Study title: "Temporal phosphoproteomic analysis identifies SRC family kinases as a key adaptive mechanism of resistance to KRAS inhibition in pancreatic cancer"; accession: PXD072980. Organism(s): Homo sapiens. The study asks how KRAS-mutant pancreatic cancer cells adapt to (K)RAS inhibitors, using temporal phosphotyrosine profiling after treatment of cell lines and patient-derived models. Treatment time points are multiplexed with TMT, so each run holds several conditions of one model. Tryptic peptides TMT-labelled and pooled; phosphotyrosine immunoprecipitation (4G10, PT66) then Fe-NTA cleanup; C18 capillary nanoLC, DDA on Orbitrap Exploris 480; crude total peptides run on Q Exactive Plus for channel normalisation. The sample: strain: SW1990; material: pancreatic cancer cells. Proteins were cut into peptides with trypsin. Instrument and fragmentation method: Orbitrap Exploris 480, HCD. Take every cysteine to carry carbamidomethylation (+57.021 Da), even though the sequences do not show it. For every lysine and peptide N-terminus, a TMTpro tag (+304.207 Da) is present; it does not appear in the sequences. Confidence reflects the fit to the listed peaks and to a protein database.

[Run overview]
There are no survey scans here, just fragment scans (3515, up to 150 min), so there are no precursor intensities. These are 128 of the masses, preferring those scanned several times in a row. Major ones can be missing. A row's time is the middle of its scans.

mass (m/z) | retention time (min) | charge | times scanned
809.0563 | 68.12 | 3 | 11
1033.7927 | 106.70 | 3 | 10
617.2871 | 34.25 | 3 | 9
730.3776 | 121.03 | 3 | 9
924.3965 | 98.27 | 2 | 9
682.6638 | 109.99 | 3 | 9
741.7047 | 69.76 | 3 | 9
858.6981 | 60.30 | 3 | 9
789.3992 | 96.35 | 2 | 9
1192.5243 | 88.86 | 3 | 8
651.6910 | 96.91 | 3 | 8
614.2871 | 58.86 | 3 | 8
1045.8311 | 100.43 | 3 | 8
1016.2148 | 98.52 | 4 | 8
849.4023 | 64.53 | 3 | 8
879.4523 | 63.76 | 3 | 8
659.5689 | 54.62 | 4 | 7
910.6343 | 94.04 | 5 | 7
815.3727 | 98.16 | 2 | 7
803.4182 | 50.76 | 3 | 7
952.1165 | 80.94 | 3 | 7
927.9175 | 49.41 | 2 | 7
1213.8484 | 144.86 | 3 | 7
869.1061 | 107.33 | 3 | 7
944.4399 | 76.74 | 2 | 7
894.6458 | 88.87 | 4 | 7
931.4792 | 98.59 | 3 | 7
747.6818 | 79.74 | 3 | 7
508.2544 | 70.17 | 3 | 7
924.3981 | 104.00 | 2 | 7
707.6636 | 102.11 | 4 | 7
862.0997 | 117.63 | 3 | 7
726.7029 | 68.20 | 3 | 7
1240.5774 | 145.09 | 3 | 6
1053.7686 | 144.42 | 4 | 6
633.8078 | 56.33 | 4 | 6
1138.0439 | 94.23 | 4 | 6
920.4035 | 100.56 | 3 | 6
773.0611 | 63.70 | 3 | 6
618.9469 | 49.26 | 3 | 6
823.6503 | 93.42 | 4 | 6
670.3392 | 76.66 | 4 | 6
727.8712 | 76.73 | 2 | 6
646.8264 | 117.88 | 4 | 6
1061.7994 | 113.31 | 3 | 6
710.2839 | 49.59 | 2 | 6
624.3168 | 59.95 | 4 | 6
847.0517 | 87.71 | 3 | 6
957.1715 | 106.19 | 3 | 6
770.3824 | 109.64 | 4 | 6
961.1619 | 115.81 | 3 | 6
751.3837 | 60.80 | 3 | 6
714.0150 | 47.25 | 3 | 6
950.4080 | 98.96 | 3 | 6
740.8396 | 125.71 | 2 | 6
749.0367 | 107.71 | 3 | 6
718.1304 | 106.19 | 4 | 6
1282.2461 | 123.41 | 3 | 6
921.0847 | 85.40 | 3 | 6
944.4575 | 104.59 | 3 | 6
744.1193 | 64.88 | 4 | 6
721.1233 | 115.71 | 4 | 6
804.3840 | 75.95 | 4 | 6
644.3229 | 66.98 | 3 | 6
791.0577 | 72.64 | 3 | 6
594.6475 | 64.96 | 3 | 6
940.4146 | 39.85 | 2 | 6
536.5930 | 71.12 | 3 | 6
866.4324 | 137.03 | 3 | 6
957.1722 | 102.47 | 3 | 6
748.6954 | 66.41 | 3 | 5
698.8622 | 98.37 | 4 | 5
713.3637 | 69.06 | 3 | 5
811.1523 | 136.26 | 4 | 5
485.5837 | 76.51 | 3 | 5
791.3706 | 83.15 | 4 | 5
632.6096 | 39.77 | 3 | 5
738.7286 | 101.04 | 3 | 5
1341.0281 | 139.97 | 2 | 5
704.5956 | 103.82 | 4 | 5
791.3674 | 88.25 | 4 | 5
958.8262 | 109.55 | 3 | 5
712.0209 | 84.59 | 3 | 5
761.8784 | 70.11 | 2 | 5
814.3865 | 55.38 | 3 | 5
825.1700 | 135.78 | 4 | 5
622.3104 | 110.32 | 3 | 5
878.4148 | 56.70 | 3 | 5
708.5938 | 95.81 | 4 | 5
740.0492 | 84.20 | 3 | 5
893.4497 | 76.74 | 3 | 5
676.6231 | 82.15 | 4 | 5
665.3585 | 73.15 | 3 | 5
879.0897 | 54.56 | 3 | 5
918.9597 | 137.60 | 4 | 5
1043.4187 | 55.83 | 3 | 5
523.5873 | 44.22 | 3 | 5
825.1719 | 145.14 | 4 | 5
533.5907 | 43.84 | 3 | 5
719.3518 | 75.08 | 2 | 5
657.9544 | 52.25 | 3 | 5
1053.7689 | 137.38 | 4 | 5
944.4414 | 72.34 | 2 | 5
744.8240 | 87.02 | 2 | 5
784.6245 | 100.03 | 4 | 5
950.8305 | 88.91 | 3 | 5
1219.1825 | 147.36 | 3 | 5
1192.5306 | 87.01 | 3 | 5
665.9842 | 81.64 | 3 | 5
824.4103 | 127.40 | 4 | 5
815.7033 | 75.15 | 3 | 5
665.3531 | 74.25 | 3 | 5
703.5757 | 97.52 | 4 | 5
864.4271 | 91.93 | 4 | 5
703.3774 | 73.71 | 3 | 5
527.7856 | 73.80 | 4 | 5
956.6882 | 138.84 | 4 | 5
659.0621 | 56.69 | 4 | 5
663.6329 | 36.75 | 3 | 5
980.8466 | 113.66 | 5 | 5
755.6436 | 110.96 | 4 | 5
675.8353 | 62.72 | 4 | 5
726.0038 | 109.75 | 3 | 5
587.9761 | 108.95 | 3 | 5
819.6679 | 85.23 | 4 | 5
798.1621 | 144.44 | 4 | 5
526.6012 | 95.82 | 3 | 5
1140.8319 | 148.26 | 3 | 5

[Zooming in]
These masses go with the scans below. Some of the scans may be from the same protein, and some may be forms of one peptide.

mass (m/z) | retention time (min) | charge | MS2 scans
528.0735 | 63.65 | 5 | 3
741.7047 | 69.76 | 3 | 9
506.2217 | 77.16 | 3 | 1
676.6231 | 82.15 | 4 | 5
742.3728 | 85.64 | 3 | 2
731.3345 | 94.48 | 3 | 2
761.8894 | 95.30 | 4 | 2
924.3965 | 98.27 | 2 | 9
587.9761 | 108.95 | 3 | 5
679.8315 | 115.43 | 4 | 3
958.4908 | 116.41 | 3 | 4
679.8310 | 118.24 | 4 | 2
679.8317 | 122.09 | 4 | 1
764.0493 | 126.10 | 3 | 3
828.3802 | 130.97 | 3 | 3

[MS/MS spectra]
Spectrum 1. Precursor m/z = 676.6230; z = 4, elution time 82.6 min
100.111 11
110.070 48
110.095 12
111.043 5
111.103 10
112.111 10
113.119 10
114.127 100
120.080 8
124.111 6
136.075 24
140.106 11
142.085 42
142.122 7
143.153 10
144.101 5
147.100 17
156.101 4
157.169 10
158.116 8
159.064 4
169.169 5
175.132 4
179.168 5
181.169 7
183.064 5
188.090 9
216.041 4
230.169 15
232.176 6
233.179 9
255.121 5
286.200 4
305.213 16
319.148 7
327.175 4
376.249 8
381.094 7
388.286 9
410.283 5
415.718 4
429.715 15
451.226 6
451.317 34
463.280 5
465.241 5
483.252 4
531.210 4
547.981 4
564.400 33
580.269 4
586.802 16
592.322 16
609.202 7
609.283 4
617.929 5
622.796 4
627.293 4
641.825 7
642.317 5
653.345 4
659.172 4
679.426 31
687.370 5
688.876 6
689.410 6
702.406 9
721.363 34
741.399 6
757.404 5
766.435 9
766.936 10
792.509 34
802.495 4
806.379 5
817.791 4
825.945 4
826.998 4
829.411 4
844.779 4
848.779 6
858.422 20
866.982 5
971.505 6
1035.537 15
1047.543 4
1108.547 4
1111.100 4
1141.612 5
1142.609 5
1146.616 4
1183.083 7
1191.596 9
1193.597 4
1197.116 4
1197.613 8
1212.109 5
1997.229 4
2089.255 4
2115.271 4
Putative IDs:
#1 ASEEHLKQHY[Phospho]IDLK - secure, 99%
From: Putative nucleoside diphosphate kinase (NME2P1, O60361) (or a close relative)
Peak labels: immonium H = 110.070, y1 = 451.317, y4 = 792.509, b4 = 721.363, y2 = 564.400, y3 = 679.426, immonium Y = 136.075, b5 = 858.422, intact tag = 305.213, y6^2+ = 586.802, b3 = 592.322, y5 = 1035.537, b5^2+ = 429.715, b8^2+ isotope = 766.936, b7^2+ = 702.406, b8^2+ = 766.435, b1 = 376.249, int HY[Phospho]ID = 609.202, y7-18^2+ = 641.825, b6 = 971.505, y8^2+ = 866.982, y7-17^2+ = 642.317, b2 = 463.280, immonium Y(ph) = 216.041

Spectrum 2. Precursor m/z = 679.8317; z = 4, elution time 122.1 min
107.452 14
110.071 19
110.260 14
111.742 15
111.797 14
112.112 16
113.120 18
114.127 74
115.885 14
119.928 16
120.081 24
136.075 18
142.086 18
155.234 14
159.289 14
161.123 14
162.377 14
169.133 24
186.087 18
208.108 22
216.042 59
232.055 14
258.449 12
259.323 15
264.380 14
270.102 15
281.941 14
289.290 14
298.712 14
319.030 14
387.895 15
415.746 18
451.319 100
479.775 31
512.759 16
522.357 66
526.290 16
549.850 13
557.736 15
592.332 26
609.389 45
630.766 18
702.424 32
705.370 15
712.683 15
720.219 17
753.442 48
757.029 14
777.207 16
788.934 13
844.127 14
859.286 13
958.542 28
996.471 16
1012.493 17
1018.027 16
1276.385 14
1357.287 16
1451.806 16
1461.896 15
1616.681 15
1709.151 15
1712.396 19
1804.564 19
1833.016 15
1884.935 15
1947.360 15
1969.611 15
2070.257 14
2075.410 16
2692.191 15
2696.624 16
Putative IDs:
#1 FIHQQPQSSS[Phospho]PVY[Phospho]GSSAK - favoured, 70%
#2 FIHQQPQSS[Phospho]SPVY[Phospho]GSSAK - outside chance, 15%
#3 FIHQQPQS[Phospho]SSPVY[Phospho]GSSAK - outside chance, 10%
From: Paxillin (PXN, P49023)
Peak labels for the leading candidate: y1 = 451.319, y2 = 522.357, immonium Y(ph) = 216.042, y5 = 753.442, y3 = 609.389, b3 = 702.424, b5^2+ = 479.775, b5 = 958.542, b7^2+ = 592.332, immonium F = 120.081, immonium H = 110.071, immonium Y = 136.075, b4^2+ = 415.746, y6 = 996.471

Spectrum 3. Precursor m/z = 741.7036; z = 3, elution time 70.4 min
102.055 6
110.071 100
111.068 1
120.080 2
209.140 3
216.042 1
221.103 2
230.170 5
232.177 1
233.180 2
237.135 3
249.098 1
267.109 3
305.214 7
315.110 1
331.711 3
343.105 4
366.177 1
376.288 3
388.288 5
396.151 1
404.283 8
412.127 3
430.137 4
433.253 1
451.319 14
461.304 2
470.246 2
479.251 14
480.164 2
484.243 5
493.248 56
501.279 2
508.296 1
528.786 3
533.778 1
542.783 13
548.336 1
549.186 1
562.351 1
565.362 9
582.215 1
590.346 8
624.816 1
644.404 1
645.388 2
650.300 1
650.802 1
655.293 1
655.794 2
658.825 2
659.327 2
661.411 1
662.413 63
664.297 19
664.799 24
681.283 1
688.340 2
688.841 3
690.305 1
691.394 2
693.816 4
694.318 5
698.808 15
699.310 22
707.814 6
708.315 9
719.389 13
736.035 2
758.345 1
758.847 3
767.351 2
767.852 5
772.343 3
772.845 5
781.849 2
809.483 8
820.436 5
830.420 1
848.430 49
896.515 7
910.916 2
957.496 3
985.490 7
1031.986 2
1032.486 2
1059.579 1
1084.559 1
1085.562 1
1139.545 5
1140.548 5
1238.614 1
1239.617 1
Putative IDs:
#1 VGEEEHVY[Phospho]SFPNK - secure, 99%
From: Paxillin (PXN, P49023)
Peak labels: immonium H = 110.071, y3 = 662.413, b6^2+ = 493.248, b5 = 848.430, b8^2+ isotope = 664.799, b9-18^2+ isotope = 699.310, b8^2+ = 664.297, b9-18^2+ = 698.808, y1 = 451.319, b4 = 719.389, b7^2+ = 542.783, b9^2+ isotope = 708.315, y2 = 565.362, y4 = 809.483, b3 = 590.346, b1 = 404.283, y5 = 896.515, intact tag = 305.214, b6 = 985.490, b9^2+ = 707.814, immonium E = 102.055, a5 = 820.436, y6 isotope = 1140.548, y6 = 1139.545, b10-18^2+ isotope = 772.845, b6-18^2+ = 484.243, int VY[Phospho] = 343.105, int VY[Phospho]S = 430.137, y3^2+ = 331.711, int VY[Phospho]S-18 = 412.127, a6 = 957.496, int EH = 267.109, int HV-28 = 209.140, b10-18^2+ = 772.343, int HV = 237.135, y8^2+ isotope = 688.841, a1 = 376.288, b2 = 461.304, immonium F = 120.080, a4 = 691.394, int HVY[Phospho] = 480.164, y3-17 = 645.388, b8-18^2+ isotope = 655.794, parent-17^3+ = 736.035, y8^2+ = 688.340, y7 isotope = 1239.617, y7 = 1238.614, immonium Y(ph) = 216.042, b7 isotope = 1085.562, y2-17 = 548.336, int EH-18 = 249.098, b8-18^2+ = 655.293, b7 = 1084.559, b5-18 = 830.420, y3-18 = 644.404, b7-18^2+ = 533.778, int EHV = 366.177, int VY[Phospho]-28 = 315.110, a3 = 562.351, int EEH = 396.151

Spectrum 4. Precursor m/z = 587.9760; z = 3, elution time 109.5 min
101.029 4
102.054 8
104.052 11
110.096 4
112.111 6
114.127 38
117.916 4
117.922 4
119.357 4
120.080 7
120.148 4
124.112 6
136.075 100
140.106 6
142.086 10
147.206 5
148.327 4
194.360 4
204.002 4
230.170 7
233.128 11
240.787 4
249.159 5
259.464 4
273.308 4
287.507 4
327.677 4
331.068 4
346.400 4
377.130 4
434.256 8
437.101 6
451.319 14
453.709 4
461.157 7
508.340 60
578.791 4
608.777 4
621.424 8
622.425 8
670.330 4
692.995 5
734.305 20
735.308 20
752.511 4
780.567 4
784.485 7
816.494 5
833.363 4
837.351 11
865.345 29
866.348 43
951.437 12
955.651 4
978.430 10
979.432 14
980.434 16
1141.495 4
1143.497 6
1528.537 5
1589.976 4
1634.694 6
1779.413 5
Putative IDs:
#1 EY[Phospho]GMIYLGK - secure, 99%
From: Staphylococcal nuclease domain-containing protein 1 (SND1, Q7KZF4)
Peak labels: immonium Y = 136.075, y2 = 508.340, b4 = 865.345, b3 = 734.305, y1 = 451.319, immonium M = 104.052, a4 = 837.351, b5 = 978.430, b1 = 434.256, y3 = 621.424, immonium E = 102.054, y4 = 784.485, b6 = 1141.495

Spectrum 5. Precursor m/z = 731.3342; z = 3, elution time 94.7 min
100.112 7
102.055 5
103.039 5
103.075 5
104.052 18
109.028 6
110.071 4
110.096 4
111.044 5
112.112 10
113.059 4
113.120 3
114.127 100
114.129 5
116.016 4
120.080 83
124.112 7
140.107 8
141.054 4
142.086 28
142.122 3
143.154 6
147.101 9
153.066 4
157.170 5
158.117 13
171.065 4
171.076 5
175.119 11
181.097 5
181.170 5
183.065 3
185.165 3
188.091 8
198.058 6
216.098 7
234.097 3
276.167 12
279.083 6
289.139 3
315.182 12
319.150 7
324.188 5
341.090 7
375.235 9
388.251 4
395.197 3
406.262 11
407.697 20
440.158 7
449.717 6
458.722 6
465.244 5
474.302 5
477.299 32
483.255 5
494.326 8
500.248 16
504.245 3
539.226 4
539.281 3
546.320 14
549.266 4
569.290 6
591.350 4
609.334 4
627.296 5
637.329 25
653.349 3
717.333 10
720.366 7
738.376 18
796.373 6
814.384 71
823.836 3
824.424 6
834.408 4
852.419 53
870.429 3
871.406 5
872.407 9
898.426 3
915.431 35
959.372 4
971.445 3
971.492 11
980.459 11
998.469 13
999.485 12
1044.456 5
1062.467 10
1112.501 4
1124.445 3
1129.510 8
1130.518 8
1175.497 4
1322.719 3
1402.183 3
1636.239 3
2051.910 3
Putative IDs:
#1 TACTNFMM[Oxidation]TPY[Phospho]VVTR - secure, 99%
From: Mitogen-activated protein kinase 9 (MAPK9, P45984)
Peak labels: immonium F = 120.080, y6 = 814.384, b5 = 852.419, y7 = 915.431, b2 = 477.299, b3 = 637.329, y6^2+ = 407.697, b4 = 738.376, immonium M = 104.052, y8-64 = 998.469, y2 = 276.167, b6 = 999.485, y1 = 175.119, a6 = 971.492, b1 = 406.262, y5 = 717.333, y8 = 1062.467, y3 = 375.235, b7 = 1130.518, y9-64 = 1129.510, int PY[Phospho] = 341.090, int TN = 216.098, b4-18 = 720.366, int PY[Phospho]V = 440.158, int MM[Oxidation] = 279.083, y6-18 = 796.373, a5 = 824.424, y4 = 474.302, y8-18 = 1044.456, y9-18 = 1175.497, b5-18 = 834.408, a3 = 609.334, int PY[Phospho]VV = 539.226

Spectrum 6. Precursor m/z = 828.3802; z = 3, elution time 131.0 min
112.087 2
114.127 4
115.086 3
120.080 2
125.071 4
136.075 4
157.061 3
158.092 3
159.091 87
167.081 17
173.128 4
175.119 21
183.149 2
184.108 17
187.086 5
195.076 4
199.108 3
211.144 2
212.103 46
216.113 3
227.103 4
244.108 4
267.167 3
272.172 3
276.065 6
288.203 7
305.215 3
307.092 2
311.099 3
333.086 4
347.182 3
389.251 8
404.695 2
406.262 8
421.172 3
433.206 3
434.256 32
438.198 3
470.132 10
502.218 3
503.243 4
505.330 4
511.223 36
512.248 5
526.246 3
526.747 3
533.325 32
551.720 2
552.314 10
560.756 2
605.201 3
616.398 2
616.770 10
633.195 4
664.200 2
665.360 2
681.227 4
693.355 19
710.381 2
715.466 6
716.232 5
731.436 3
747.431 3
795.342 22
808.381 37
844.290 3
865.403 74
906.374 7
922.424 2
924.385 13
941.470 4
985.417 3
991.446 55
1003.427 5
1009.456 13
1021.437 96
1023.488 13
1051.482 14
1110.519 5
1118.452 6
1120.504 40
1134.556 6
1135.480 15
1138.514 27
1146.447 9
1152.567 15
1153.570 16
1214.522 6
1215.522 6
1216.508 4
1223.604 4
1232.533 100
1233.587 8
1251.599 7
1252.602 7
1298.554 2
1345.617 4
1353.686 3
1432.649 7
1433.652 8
Putative IDs:
#1 EVCDGWSLPNPEY[Phospho]YTLR - probable, 95%
#2 EVCDGWSLPNPEYY[Phospho]TLR - outside chance, 5%
From: Engulfment and cell motility protein 2 (ELMO2, Q96JJ3)
Peak labels for the leading candidate: y9 = 1232.533, y7 = 1021.437, immonium W = 159.091, b5 = 865.403, int PN = 212.103, b7-18 = 1120.504, b4 = 808.381, y7^2+ = 511.223, b2 = 533.325, b1 = 434.256, b7 = 1138.514, y5 = 795.342, y1 = 175.119, b3 = 693.355, int PN-28 = 184.108, y8 = 1135.480, b6 = 1051.482, a6 = 1023.488, y6 = 924.385, int PEY[Phospho] = 470.132, y4 = 552.314, y9^2+ = 616.770, b8-18 = 1233.587, a1 = 406.262, y11 isotope = 1433.652, y3 = 389.251, b8 isotope = 1252.602, y6-18 = 906.374, y2 = 288.203, b8 = 1251.599, y11 = 1432.649, int CD = 276.065, y9-18 isotope = 1215.522, y8-17 = 1118.452, y9-18 = 1214.522, y7-18 = 1003.427, a7 = 1110.519, int PNPEY[Phospho] = 681.227, int PE = 227.103, int PEY[Phospho]Y = 633.195, a8 = 1223.604, y10 = 1345.617, a2 = 505.330, int GW = 244.108, int CDG = 333.086, immonium Y = 136.075, int PE-28 = 199.108, intact tag = 305.215, int GW-28 = 216.113, y7-18^2+ = 502.218, int PNPEY[Phospho]Y = 844.290, y1-17 = 158.092, int PNPE = 438.198, a3 = 665.360, immonium R-17 = 112.087, int LP-28 = 183.149, int LP = 211.144

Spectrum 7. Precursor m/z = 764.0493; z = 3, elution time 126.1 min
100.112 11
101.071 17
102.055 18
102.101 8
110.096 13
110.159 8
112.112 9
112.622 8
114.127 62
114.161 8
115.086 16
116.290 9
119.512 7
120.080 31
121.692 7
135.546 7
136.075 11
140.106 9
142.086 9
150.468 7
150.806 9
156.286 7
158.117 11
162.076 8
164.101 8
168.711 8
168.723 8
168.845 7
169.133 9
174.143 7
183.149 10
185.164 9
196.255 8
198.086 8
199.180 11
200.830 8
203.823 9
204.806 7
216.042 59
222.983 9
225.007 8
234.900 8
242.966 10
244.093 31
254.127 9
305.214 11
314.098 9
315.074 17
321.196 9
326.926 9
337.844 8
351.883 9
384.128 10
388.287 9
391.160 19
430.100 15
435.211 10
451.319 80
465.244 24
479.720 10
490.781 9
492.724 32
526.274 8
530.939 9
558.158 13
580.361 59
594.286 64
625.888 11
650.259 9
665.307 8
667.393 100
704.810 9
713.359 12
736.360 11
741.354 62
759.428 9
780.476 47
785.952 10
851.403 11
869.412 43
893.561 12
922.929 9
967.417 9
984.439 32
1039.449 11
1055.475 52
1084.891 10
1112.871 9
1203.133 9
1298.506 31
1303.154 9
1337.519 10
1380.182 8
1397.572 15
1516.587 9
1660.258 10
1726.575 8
Putative IDs:
#1 CEFQDAY[Phospho]VLLSEK - secure, 99%
From: 60 kDa heat shock protein, mitochondrial (HSPD1, P10809)
Peak labels: y3 = 667.393, y1 = 451.319, b2 = 594.286, b3 = 741.354, immonium Y(ph) = 216.042, y2 = 580.361, b6 = 1055.475, y4 = 780.476, b4 = 869.412, b5 = 984.439, int QD = 244.093, b7 = 1298.506, immonium F = 120.080, b1 = 465.244, int FQD = 391.160, immonium E = 102.055, int AY[Phospho] = 315.074, immonium Q = 101.071, b8 = 1397.572, int DAY[Phospho] = 430.100, int QDAY[Phospho] = 558.158, y5 = 893.561, a3 = 713.359, immonium Y = 136.075, b4-18 = 851.403, intact tag = 305.214, b5-17 = 967.417

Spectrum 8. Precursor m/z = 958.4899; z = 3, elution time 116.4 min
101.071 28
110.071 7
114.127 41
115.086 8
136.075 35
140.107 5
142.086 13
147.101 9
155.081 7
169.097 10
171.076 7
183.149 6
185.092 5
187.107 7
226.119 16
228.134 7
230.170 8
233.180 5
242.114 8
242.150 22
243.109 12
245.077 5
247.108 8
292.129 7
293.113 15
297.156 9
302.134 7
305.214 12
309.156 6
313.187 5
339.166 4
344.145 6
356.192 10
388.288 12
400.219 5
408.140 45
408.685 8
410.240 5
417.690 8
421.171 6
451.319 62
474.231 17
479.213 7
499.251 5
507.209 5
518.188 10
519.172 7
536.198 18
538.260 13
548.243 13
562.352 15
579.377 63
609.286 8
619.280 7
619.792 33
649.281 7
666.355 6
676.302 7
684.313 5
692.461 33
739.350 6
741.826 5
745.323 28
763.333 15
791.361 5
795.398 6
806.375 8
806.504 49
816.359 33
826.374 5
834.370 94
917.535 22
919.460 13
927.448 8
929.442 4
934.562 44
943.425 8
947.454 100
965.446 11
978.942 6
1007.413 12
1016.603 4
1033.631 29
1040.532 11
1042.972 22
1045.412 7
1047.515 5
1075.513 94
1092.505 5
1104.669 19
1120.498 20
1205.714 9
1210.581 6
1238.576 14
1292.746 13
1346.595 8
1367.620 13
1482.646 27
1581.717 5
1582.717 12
Putative IDs:
#1 Y[Phospho]AGSALQYEDVSTAVQNLQK - secure, 99%
From: Vacuolar protein sorting-associated protein VTA1 homolog (VTA1, Q9NP79)
Peak labels: b6 = 947.454, b5 = 834.370, b7 = 1075.513, y2 = 579.377, y1 = 451.319, y4 = 806.504, int YED = 408.140, y5 = 934.562, immonium Y = 136.075, b5-18 = 816.359, y3 = 692.461, y6 = 1033.631, b4-18 = 745.323, immonium Q = 101.071, b10 = 1482.646, y5-17 = 917.535, int LQ = 242.150, y7 = 1104.669, int QYED = 536.198, b4 = 763.333, int YE = 293.113, y2-17 = 562.352, b8 = 1238.576, b9 = 1367.620, a6 = 919.460, b1 = 548.243, y9 = 1292.746, int QN = 243.109, intact tag = 305.214, int QNL = 356.192, int VS-18 = 169.097, y8 = 1205.714, a5 = 806.375, int VS = 187.107, int QY = 292.129, b3 = 676.302, int VQ = 228.134, b2 = 619.280, int DVS = 302.134, int QYE = 421.171, a8 = 1210.581, int EDV = 344.145, b11 = 1581.717, a7 = 1047.515, int ALQ = 313.187, int YEDV = 507.209, int ED = 245.077, int SALQ = 400.219, b6-18 = 929.442, y6-17 = 1016.603

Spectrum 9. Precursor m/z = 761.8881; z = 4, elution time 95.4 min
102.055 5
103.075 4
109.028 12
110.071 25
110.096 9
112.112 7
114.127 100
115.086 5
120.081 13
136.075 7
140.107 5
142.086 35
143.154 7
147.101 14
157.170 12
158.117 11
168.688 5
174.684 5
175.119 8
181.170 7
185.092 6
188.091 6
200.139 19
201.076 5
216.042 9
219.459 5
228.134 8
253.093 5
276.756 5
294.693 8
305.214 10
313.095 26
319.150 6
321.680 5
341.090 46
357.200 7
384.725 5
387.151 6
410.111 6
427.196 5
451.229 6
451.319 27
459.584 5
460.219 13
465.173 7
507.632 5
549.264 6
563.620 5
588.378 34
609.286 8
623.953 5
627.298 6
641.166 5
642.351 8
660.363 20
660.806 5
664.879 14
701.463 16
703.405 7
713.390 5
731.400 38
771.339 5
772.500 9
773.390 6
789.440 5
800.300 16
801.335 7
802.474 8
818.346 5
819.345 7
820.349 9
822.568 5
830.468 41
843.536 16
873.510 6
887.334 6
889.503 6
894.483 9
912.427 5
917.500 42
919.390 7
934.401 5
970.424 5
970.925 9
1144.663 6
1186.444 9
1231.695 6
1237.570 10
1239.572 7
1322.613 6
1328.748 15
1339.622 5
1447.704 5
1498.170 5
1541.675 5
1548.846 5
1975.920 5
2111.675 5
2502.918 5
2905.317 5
Putative IDs:
#1 GGPGSAVSPY[Phospho]PTFNPSSDVAALHK - secure, 98%
From: Annexin A1 (ANXA1, P04083)
Peak labels: b8 = 917.500, b7 = 830.468, b6 = 731.400, y2 = 588.378, y1 = 451.319, immonium H = 110.071, b5 = 660.363, y3 = 701.463, int PY[Phospho]PTFN = 800.300, y5 = 843.536, y10 = 1328.748, y10^2+ = 664.879, immonium F = 120.081, int PTFN = 460.219, intact tag = 305.214, immonium Y(ph) = 216.042, y14^2+ = 894.483, y4 = 772.500, y2^2+ = 294.693, a7 = 802.474, b5-18 = 642.351, b10-18 = 1239.572, a6 = 703.405, immonium Y = 136.075, y8 = 1144.663, y9 = 1231.695, a8 = 889.503, int PSSD = 387.151, b6-18 = 713.390

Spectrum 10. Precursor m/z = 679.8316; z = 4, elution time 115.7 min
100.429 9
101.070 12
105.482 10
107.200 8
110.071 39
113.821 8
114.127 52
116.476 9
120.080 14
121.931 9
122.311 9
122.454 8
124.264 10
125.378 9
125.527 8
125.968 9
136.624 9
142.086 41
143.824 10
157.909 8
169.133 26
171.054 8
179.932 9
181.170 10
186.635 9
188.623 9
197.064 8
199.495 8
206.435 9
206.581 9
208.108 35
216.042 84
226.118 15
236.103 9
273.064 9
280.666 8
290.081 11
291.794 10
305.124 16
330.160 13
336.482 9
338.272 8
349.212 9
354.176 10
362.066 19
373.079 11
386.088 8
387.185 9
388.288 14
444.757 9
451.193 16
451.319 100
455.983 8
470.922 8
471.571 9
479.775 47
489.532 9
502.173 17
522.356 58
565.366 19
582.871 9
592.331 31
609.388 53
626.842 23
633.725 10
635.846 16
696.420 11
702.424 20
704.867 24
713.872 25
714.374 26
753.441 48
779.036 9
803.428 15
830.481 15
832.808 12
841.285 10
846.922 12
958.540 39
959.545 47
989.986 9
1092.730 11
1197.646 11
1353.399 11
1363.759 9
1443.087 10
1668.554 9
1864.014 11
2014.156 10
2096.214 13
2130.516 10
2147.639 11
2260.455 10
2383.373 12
Putative IDs:
#1 FIHQQPQSSS[Phospho]PVY[Phospho]GSSAK - favoured, 70%
#2 FIHQQPQSS[Phospho]SPVY[Phospho]GSSAK - outside chance, 15%
#3 FIHQQPQS[Phospho]SSPVY[Phospho]GSSAK - outside chance, 10%
From: Paxillin (PXN, P49023)
Peak labels for the leading candidate: y1 = 451.319, immonium Y(ph) = 216.042, y2 = 522.356, y3 = 609.388, y5 = 753.441, b5 isotope = 959.545, b5^2+ = 479.775, b5 = 958.540, immonium H = 110.071, b7^2+ = 592.331, b10-98^2+ isotope = 714.374, b10-98^2+ = 713.872, b8-18^2+ = 626.842, b3 = 702.424, b2 = 565.366, b8^2+ = 635.846, b4 = 830.481, immonium F = 120.080, immonium Q = 101.070, y4 = 696.420, int QQP = 354.176

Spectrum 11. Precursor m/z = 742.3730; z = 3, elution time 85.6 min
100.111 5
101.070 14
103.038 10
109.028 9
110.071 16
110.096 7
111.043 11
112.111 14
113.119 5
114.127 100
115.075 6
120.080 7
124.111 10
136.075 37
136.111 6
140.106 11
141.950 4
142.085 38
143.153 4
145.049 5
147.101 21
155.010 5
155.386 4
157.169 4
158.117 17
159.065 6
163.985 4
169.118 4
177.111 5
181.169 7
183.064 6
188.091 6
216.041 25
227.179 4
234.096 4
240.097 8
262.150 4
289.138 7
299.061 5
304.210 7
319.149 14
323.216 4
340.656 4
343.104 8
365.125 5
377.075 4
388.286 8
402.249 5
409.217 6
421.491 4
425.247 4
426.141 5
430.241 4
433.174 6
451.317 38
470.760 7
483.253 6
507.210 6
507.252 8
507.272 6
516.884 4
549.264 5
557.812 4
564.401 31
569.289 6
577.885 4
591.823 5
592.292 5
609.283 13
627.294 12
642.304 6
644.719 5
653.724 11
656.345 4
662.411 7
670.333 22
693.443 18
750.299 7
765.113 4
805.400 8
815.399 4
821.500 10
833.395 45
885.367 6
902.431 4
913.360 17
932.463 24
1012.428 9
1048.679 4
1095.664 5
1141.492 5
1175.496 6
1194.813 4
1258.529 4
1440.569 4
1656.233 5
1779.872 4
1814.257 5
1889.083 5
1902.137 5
Putative IDs:
#1 DSYYVY[Phospho]TQQELK - favoured, 80%
#2 DSYY[Phospho]VYTQQELK - outside chance, 15%
#3 DSY[Phospho]YVYTQQELK - outside chance, 5%
From: Dedicator of cytokinesis protein 5 (DOCK5, Q9H7D0)
Peak labels for the leading candidate: b4 = 833.395, y1 = 451.317, immonium Y = 136.075, y2 = 564.401, immonium Y(ph) = 216.041, b5 = 932.463, b3 = 670.333, y3 = 693.443, immonium Q = 101.070, y4 = 821.500, a4 = 805.400, b6 = 1175.496, b2 = 507.272, y4-18^2+ = 402.249, b7-18 = 1258.529

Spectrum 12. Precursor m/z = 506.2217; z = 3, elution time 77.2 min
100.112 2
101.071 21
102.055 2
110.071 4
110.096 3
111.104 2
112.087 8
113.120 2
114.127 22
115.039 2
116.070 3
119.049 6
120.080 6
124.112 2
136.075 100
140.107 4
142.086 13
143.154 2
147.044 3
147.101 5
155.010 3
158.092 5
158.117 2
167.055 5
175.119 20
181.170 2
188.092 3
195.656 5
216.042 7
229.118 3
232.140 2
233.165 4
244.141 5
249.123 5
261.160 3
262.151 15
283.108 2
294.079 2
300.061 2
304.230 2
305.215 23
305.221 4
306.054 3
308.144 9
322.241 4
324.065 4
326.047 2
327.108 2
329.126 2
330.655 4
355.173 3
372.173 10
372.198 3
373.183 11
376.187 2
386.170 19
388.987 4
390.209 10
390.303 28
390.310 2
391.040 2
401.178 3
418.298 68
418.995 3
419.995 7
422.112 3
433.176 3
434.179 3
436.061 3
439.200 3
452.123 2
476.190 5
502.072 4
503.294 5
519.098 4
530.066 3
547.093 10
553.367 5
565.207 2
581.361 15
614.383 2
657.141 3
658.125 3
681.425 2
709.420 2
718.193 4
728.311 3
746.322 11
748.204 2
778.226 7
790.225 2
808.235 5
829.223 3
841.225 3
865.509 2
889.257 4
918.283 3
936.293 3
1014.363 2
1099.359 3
Putative IDs:
#1 IYGPS[Phospho]DS[Phospho]ASR - uncertain, 60%
From: Plexin domain-containing protein 2 (PLXDC2, Q6UX71), if the peptide is right
Peak labels: immonium Y = 136.075, b1 = 418.298, a1 = 390.303, intact tag = 305.215, y1 = 175.119, b2 = 581.361, y2 = 262.151, immonium R-17 = 112.087, y2-18 = 244.141, y1-17 = 158.092, a2 = 553.367, y9 = 1099.359, y8-18 = 918.283, y8 = 936.293

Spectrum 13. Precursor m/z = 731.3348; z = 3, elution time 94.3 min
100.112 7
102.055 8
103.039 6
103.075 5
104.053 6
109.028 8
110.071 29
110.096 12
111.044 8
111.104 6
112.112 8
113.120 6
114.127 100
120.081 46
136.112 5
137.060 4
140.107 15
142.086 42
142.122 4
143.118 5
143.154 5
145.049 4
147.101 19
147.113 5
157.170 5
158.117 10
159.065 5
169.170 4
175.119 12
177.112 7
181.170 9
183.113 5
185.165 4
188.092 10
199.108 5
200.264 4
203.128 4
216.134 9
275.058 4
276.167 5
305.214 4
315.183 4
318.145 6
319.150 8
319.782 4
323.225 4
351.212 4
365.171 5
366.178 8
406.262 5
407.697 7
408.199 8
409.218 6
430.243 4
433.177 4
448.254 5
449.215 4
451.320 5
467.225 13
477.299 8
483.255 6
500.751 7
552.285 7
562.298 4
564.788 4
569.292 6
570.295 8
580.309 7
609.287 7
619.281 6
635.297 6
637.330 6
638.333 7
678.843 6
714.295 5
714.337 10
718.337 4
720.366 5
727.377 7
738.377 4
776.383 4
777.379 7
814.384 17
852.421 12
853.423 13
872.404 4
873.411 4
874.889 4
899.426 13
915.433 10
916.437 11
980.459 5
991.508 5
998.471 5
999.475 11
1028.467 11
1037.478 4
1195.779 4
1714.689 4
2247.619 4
The same precursor as scan 5 and at about the same time. A modification may sit on another residue here, which would move the fragments between the two sites. Recurring here: that scan's b3, b4, b5, y1, y2, y6, y6^2+ and y7.
Putative IDs:
#1 TACTNFM[Oxidation]MTPY[Phospho]VVTR - favoured, 75%
#2 TACTNFMM[Oxidation]TPY[Phospho]VVTR - outside chance, 25%
From: Mitogen-activated protein kinase 9 (MAPK9, P45984)
Peak labels for the leading candidate: immonium F = 120.081, y6 = 814.384, y1 = 175.119, b5 = 852.421, y7 isotope = 916.437, y8-18 = 1028.467, y7 = 915.433, b2 = 477.299, y6^2+ = 407.697, b3 = 637.330, immonium M = 104.053, b1 = 406.262, b4-18 = 720.366, y2 = 276.167, y7-18^2+ = 449.215, intact tag = 305.214, b4 = 738.377

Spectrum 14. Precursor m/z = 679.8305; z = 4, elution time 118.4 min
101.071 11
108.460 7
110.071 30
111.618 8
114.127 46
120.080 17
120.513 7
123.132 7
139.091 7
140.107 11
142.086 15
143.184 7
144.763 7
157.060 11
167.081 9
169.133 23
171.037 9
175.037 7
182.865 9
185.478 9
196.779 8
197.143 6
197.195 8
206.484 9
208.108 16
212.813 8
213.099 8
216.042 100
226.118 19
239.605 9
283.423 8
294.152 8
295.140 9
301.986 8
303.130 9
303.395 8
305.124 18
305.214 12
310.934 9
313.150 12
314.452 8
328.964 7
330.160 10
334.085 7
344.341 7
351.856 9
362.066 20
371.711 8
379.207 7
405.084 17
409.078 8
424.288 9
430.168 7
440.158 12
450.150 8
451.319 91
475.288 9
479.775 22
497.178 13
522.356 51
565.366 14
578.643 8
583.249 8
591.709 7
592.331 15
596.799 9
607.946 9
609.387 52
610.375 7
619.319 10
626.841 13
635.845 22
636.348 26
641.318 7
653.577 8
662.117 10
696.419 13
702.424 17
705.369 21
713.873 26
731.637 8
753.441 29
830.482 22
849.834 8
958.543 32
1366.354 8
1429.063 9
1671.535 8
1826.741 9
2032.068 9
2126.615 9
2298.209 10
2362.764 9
Putative IDs:
#1 FIHQQPQSSS[Phospho]PVY[Phospho]GSSAK - favoured, 70%
#2 FIHQQPQS[Phospho]SSPVY[Phospho]GSSAK - outside chance, 15%
#3 FIHQQPQSS[Phospho]SPVY[Phospho]GSSAK - outside chance, 15%
From: Paxillin (PXN, P49023)
Peak labels for the leading candidate: immonium Y(ph) = 216.042, y1 = 451.319, y3 = 609.387, y2 = 522.356, b5 = 958.543, immonium H = 110.071, y5 = 753.441, b10-98^2+ = 713.873, b8^2+ isotope = 636.348, b5^2+ = 479.775, b4 = 830.482, b8^2+ = 635.845, immonium F = 120.080, b3 = 702.424, b7^2+ = 592.331, b2 = 565.366, b8-18^2+ = 626.841, y4 = 696.419, int PVY[Phospho]G = 497.178, intact tag = 305.214, int PQS = 313.150, int PVY[Phospho] = 440.158, immonium Q = 101.071, int PQS-18 = 295.140, int QSS = 303.130, y8^2+ = 596.799, a1 = 424.288, int IHQ = 379.207

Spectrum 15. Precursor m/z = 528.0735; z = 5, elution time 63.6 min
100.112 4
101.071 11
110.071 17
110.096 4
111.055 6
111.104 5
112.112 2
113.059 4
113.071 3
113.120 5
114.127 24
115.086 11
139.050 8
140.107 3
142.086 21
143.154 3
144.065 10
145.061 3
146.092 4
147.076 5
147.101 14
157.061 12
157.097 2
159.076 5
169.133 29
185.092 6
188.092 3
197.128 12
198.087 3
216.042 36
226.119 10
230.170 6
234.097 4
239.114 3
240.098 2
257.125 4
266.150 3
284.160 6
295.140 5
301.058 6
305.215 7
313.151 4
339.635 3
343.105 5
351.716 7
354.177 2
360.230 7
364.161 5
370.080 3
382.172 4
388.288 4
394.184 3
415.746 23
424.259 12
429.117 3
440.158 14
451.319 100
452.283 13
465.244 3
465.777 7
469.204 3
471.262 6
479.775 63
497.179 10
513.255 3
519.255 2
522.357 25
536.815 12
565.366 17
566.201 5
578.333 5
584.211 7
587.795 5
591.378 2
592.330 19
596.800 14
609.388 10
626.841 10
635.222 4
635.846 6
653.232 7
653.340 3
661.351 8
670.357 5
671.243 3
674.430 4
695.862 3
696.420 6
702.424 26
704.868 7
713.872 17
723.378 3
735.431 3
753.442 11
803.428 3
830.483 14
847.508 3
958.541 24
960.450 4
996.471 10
Putative IDs:
#1 FIHQQPQSSSPVY[Phospho]GSSAK - probable, 85%
From: Paxillin (PXN, P49023)
Peak labels: y1 = 451.319, b5^2+ = 479.775, immonium Y(ph) = 216.042, int PV-28 = 169.133, b3 = 702.424, y2 = 522.357, b5 = 958.541, b4^2+ = 415.746, b7^2+ = 592.330, b10-18^2+ = 713.872, immonium H = 110.071, b2 = 565.366, int PVY[Phospho] = 440.158, b4 = 830.483, y8^2+ = 596.800, b1 = 452.283, int PV = 197.128, immonium Q = 101.071, y5 = 753.442, int PVY[Phospho]G = 497.179, y3 = 609.388, y6 = 996.471, int QP = 226.119, b8-18^2+ = 626.841, b3^2+ = 351.716, intact tag = 305.215, int PVY[Phospho]GS = 584.211, int SPV = 284.160, int Y[Phospho]G = 301.058, y4 = 696.420, int SP = 185.092, b8^2+ = 635.846, b5-17^2+ = 471.262, int PQS-18 = 295.140, b9-18^2+ = 670.357, int VY[Phospho] = 343.105, int SA = 159.076, y8-18^2+ = 587.795, int PQS = 313.151, a3 = 674.430, int QQ = 257.125, int PVY[Phospho]GSS = 671.243, int GS = 145.061, y5-18 = 735.431, int HQQ = 394.184, int SPV-18 = 266.150, int QQP = 354.177, y3-18 = 591.378, int SP-28 = 157.097

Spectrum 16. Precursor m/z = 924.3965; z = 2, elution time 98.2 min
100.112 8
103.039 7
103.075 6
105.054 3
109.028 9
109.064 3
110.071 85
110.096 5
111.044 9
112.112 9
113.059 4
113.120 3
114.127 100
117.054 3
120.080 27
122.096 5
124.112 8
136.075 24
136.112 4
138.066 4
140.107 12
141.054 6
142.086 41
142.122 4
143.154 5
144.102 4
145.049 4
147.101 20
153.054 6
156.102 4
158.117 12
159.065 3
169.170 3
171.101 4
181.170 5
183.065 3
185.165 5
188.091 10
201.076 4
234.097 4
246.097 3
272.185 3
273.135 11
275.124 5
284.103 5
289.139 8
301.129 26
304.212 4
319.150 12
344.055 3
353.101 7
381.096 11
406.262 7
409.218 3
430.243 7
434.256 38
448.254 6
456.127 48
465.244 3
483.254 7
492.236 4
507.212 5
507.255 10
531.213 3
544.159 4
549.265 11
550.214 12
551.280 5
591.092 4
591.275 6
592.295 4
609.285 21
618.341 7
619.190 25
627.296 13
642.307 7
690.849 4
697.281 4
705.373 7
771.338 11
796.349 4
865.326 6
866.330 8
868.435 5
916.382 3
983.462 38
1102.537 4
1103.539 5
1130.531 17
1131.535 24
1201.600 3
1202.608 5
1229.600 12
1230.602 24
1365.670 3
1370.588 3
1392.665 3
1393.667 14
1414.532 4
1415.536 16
Putative IDs:
#1 EPSSYDFVYHY[Phospho]G - secure, 99%
From: Engulfment and cell motility protein 2 (ELMO2, Q96JJ3)
Peak labels: immonium H = 110.071, y3 = 456.127, b1 = 434.256, b6 = 983.462, immonium F = 120.080, y4 = 619.190, immonium Y = 136.075, b7 = 1130.531, b8 = 1229.600, int PSSYD = 550.214, b4 = 705.373, a1 = 406.262, b3 = 618.341, y6 = 865.326, a7 isotope = 1103.539, b5 = 868.435, a8 isotope = 1202.608, int YHY[Phospho] = 544.159, a7 = 1102.537, int PSSYDF = 697.281, y11 = 1414.532, a8 = 1201.600, b9 = 1392.665

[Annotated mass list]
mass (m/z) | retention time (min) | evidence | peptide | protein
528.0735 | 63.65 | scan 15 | FIHQQPQSSSPVY[Phospho]GSSAK | PXN
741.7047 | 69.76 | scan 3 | VGEEEHVY[Phospho]SFPNK | PXN
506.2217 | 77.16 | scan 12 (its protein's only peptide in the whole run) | IYGPS[Phospho]DS[Phospho]ASR (uncertain) | PLXDC2, if the peptide is right (rests on one peptide)
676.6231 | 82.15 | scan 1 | ASEEHLKQHY[Phospho]IDLK | NME2P1 (or a close relative)
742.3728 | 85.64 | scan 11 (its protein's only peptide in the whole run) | DSYYVY[Phospho]TQQELK (site uncertain) | DOCK5 (rests on one peptide)
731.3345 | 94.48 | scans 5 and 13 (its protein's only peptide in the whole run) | TACTNFMM[Oxidation]TPY[Phospho]VVTR | MAPK9 (rests on one peptide)
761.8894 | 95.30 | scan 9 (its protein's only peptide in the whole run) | GGPGSAVSPY[Phospho]PTFNPSSDVAALHK | ANXA1 (rests on one peptide)
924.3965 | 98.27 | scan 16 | EPSSYDFVYHY[Phospho]G | ELMO2
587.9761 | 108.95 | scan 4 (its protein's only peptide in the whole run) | EY[Phospho]GMIYLGK | SND1 (rests on one peptide)
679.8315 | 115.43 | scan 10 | FIHQQPQSSS[Phospho]PVY[Phospho]GSSAK (site uncertain) | PXN
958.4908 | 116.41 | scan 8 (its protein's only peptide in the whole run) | Y[Phospho]AGSALQYEDVSTAVQNLQK | VTA1 (rests on one peptide)
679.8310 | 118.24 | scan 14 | FIHQQPQSSS[Phospho]PVY[Phospho]GSSAK (site uncertain) | PXN
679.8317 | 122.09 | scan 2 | FIHQQPQSSS[Phospho]PVY[Phospho]GSSAK (site uncertain) | PXN
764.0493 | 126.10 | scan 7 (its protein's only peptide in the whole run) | CEFQDAY[Phospho]VLLSEK | HSPD1 (rests on one peptide)
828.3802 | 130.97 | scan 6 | EVCDGWSLPNPEY[Phospho]YTLR (site uncertain) | ELMO2

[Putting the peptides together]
- Scans 2, 3, 10, 14 and 15: 2 peptides of Paxillin (PXN, P49023). These scans cover residues 76-93 and 111-123 of its 591 residues.
- Scans 6 and 16: 2 peptides of Engulfment and cell motility protein 2 (ELMO2, Q96JJ3). These scans cover residues 36-52 and 709-720 of its 720 residues.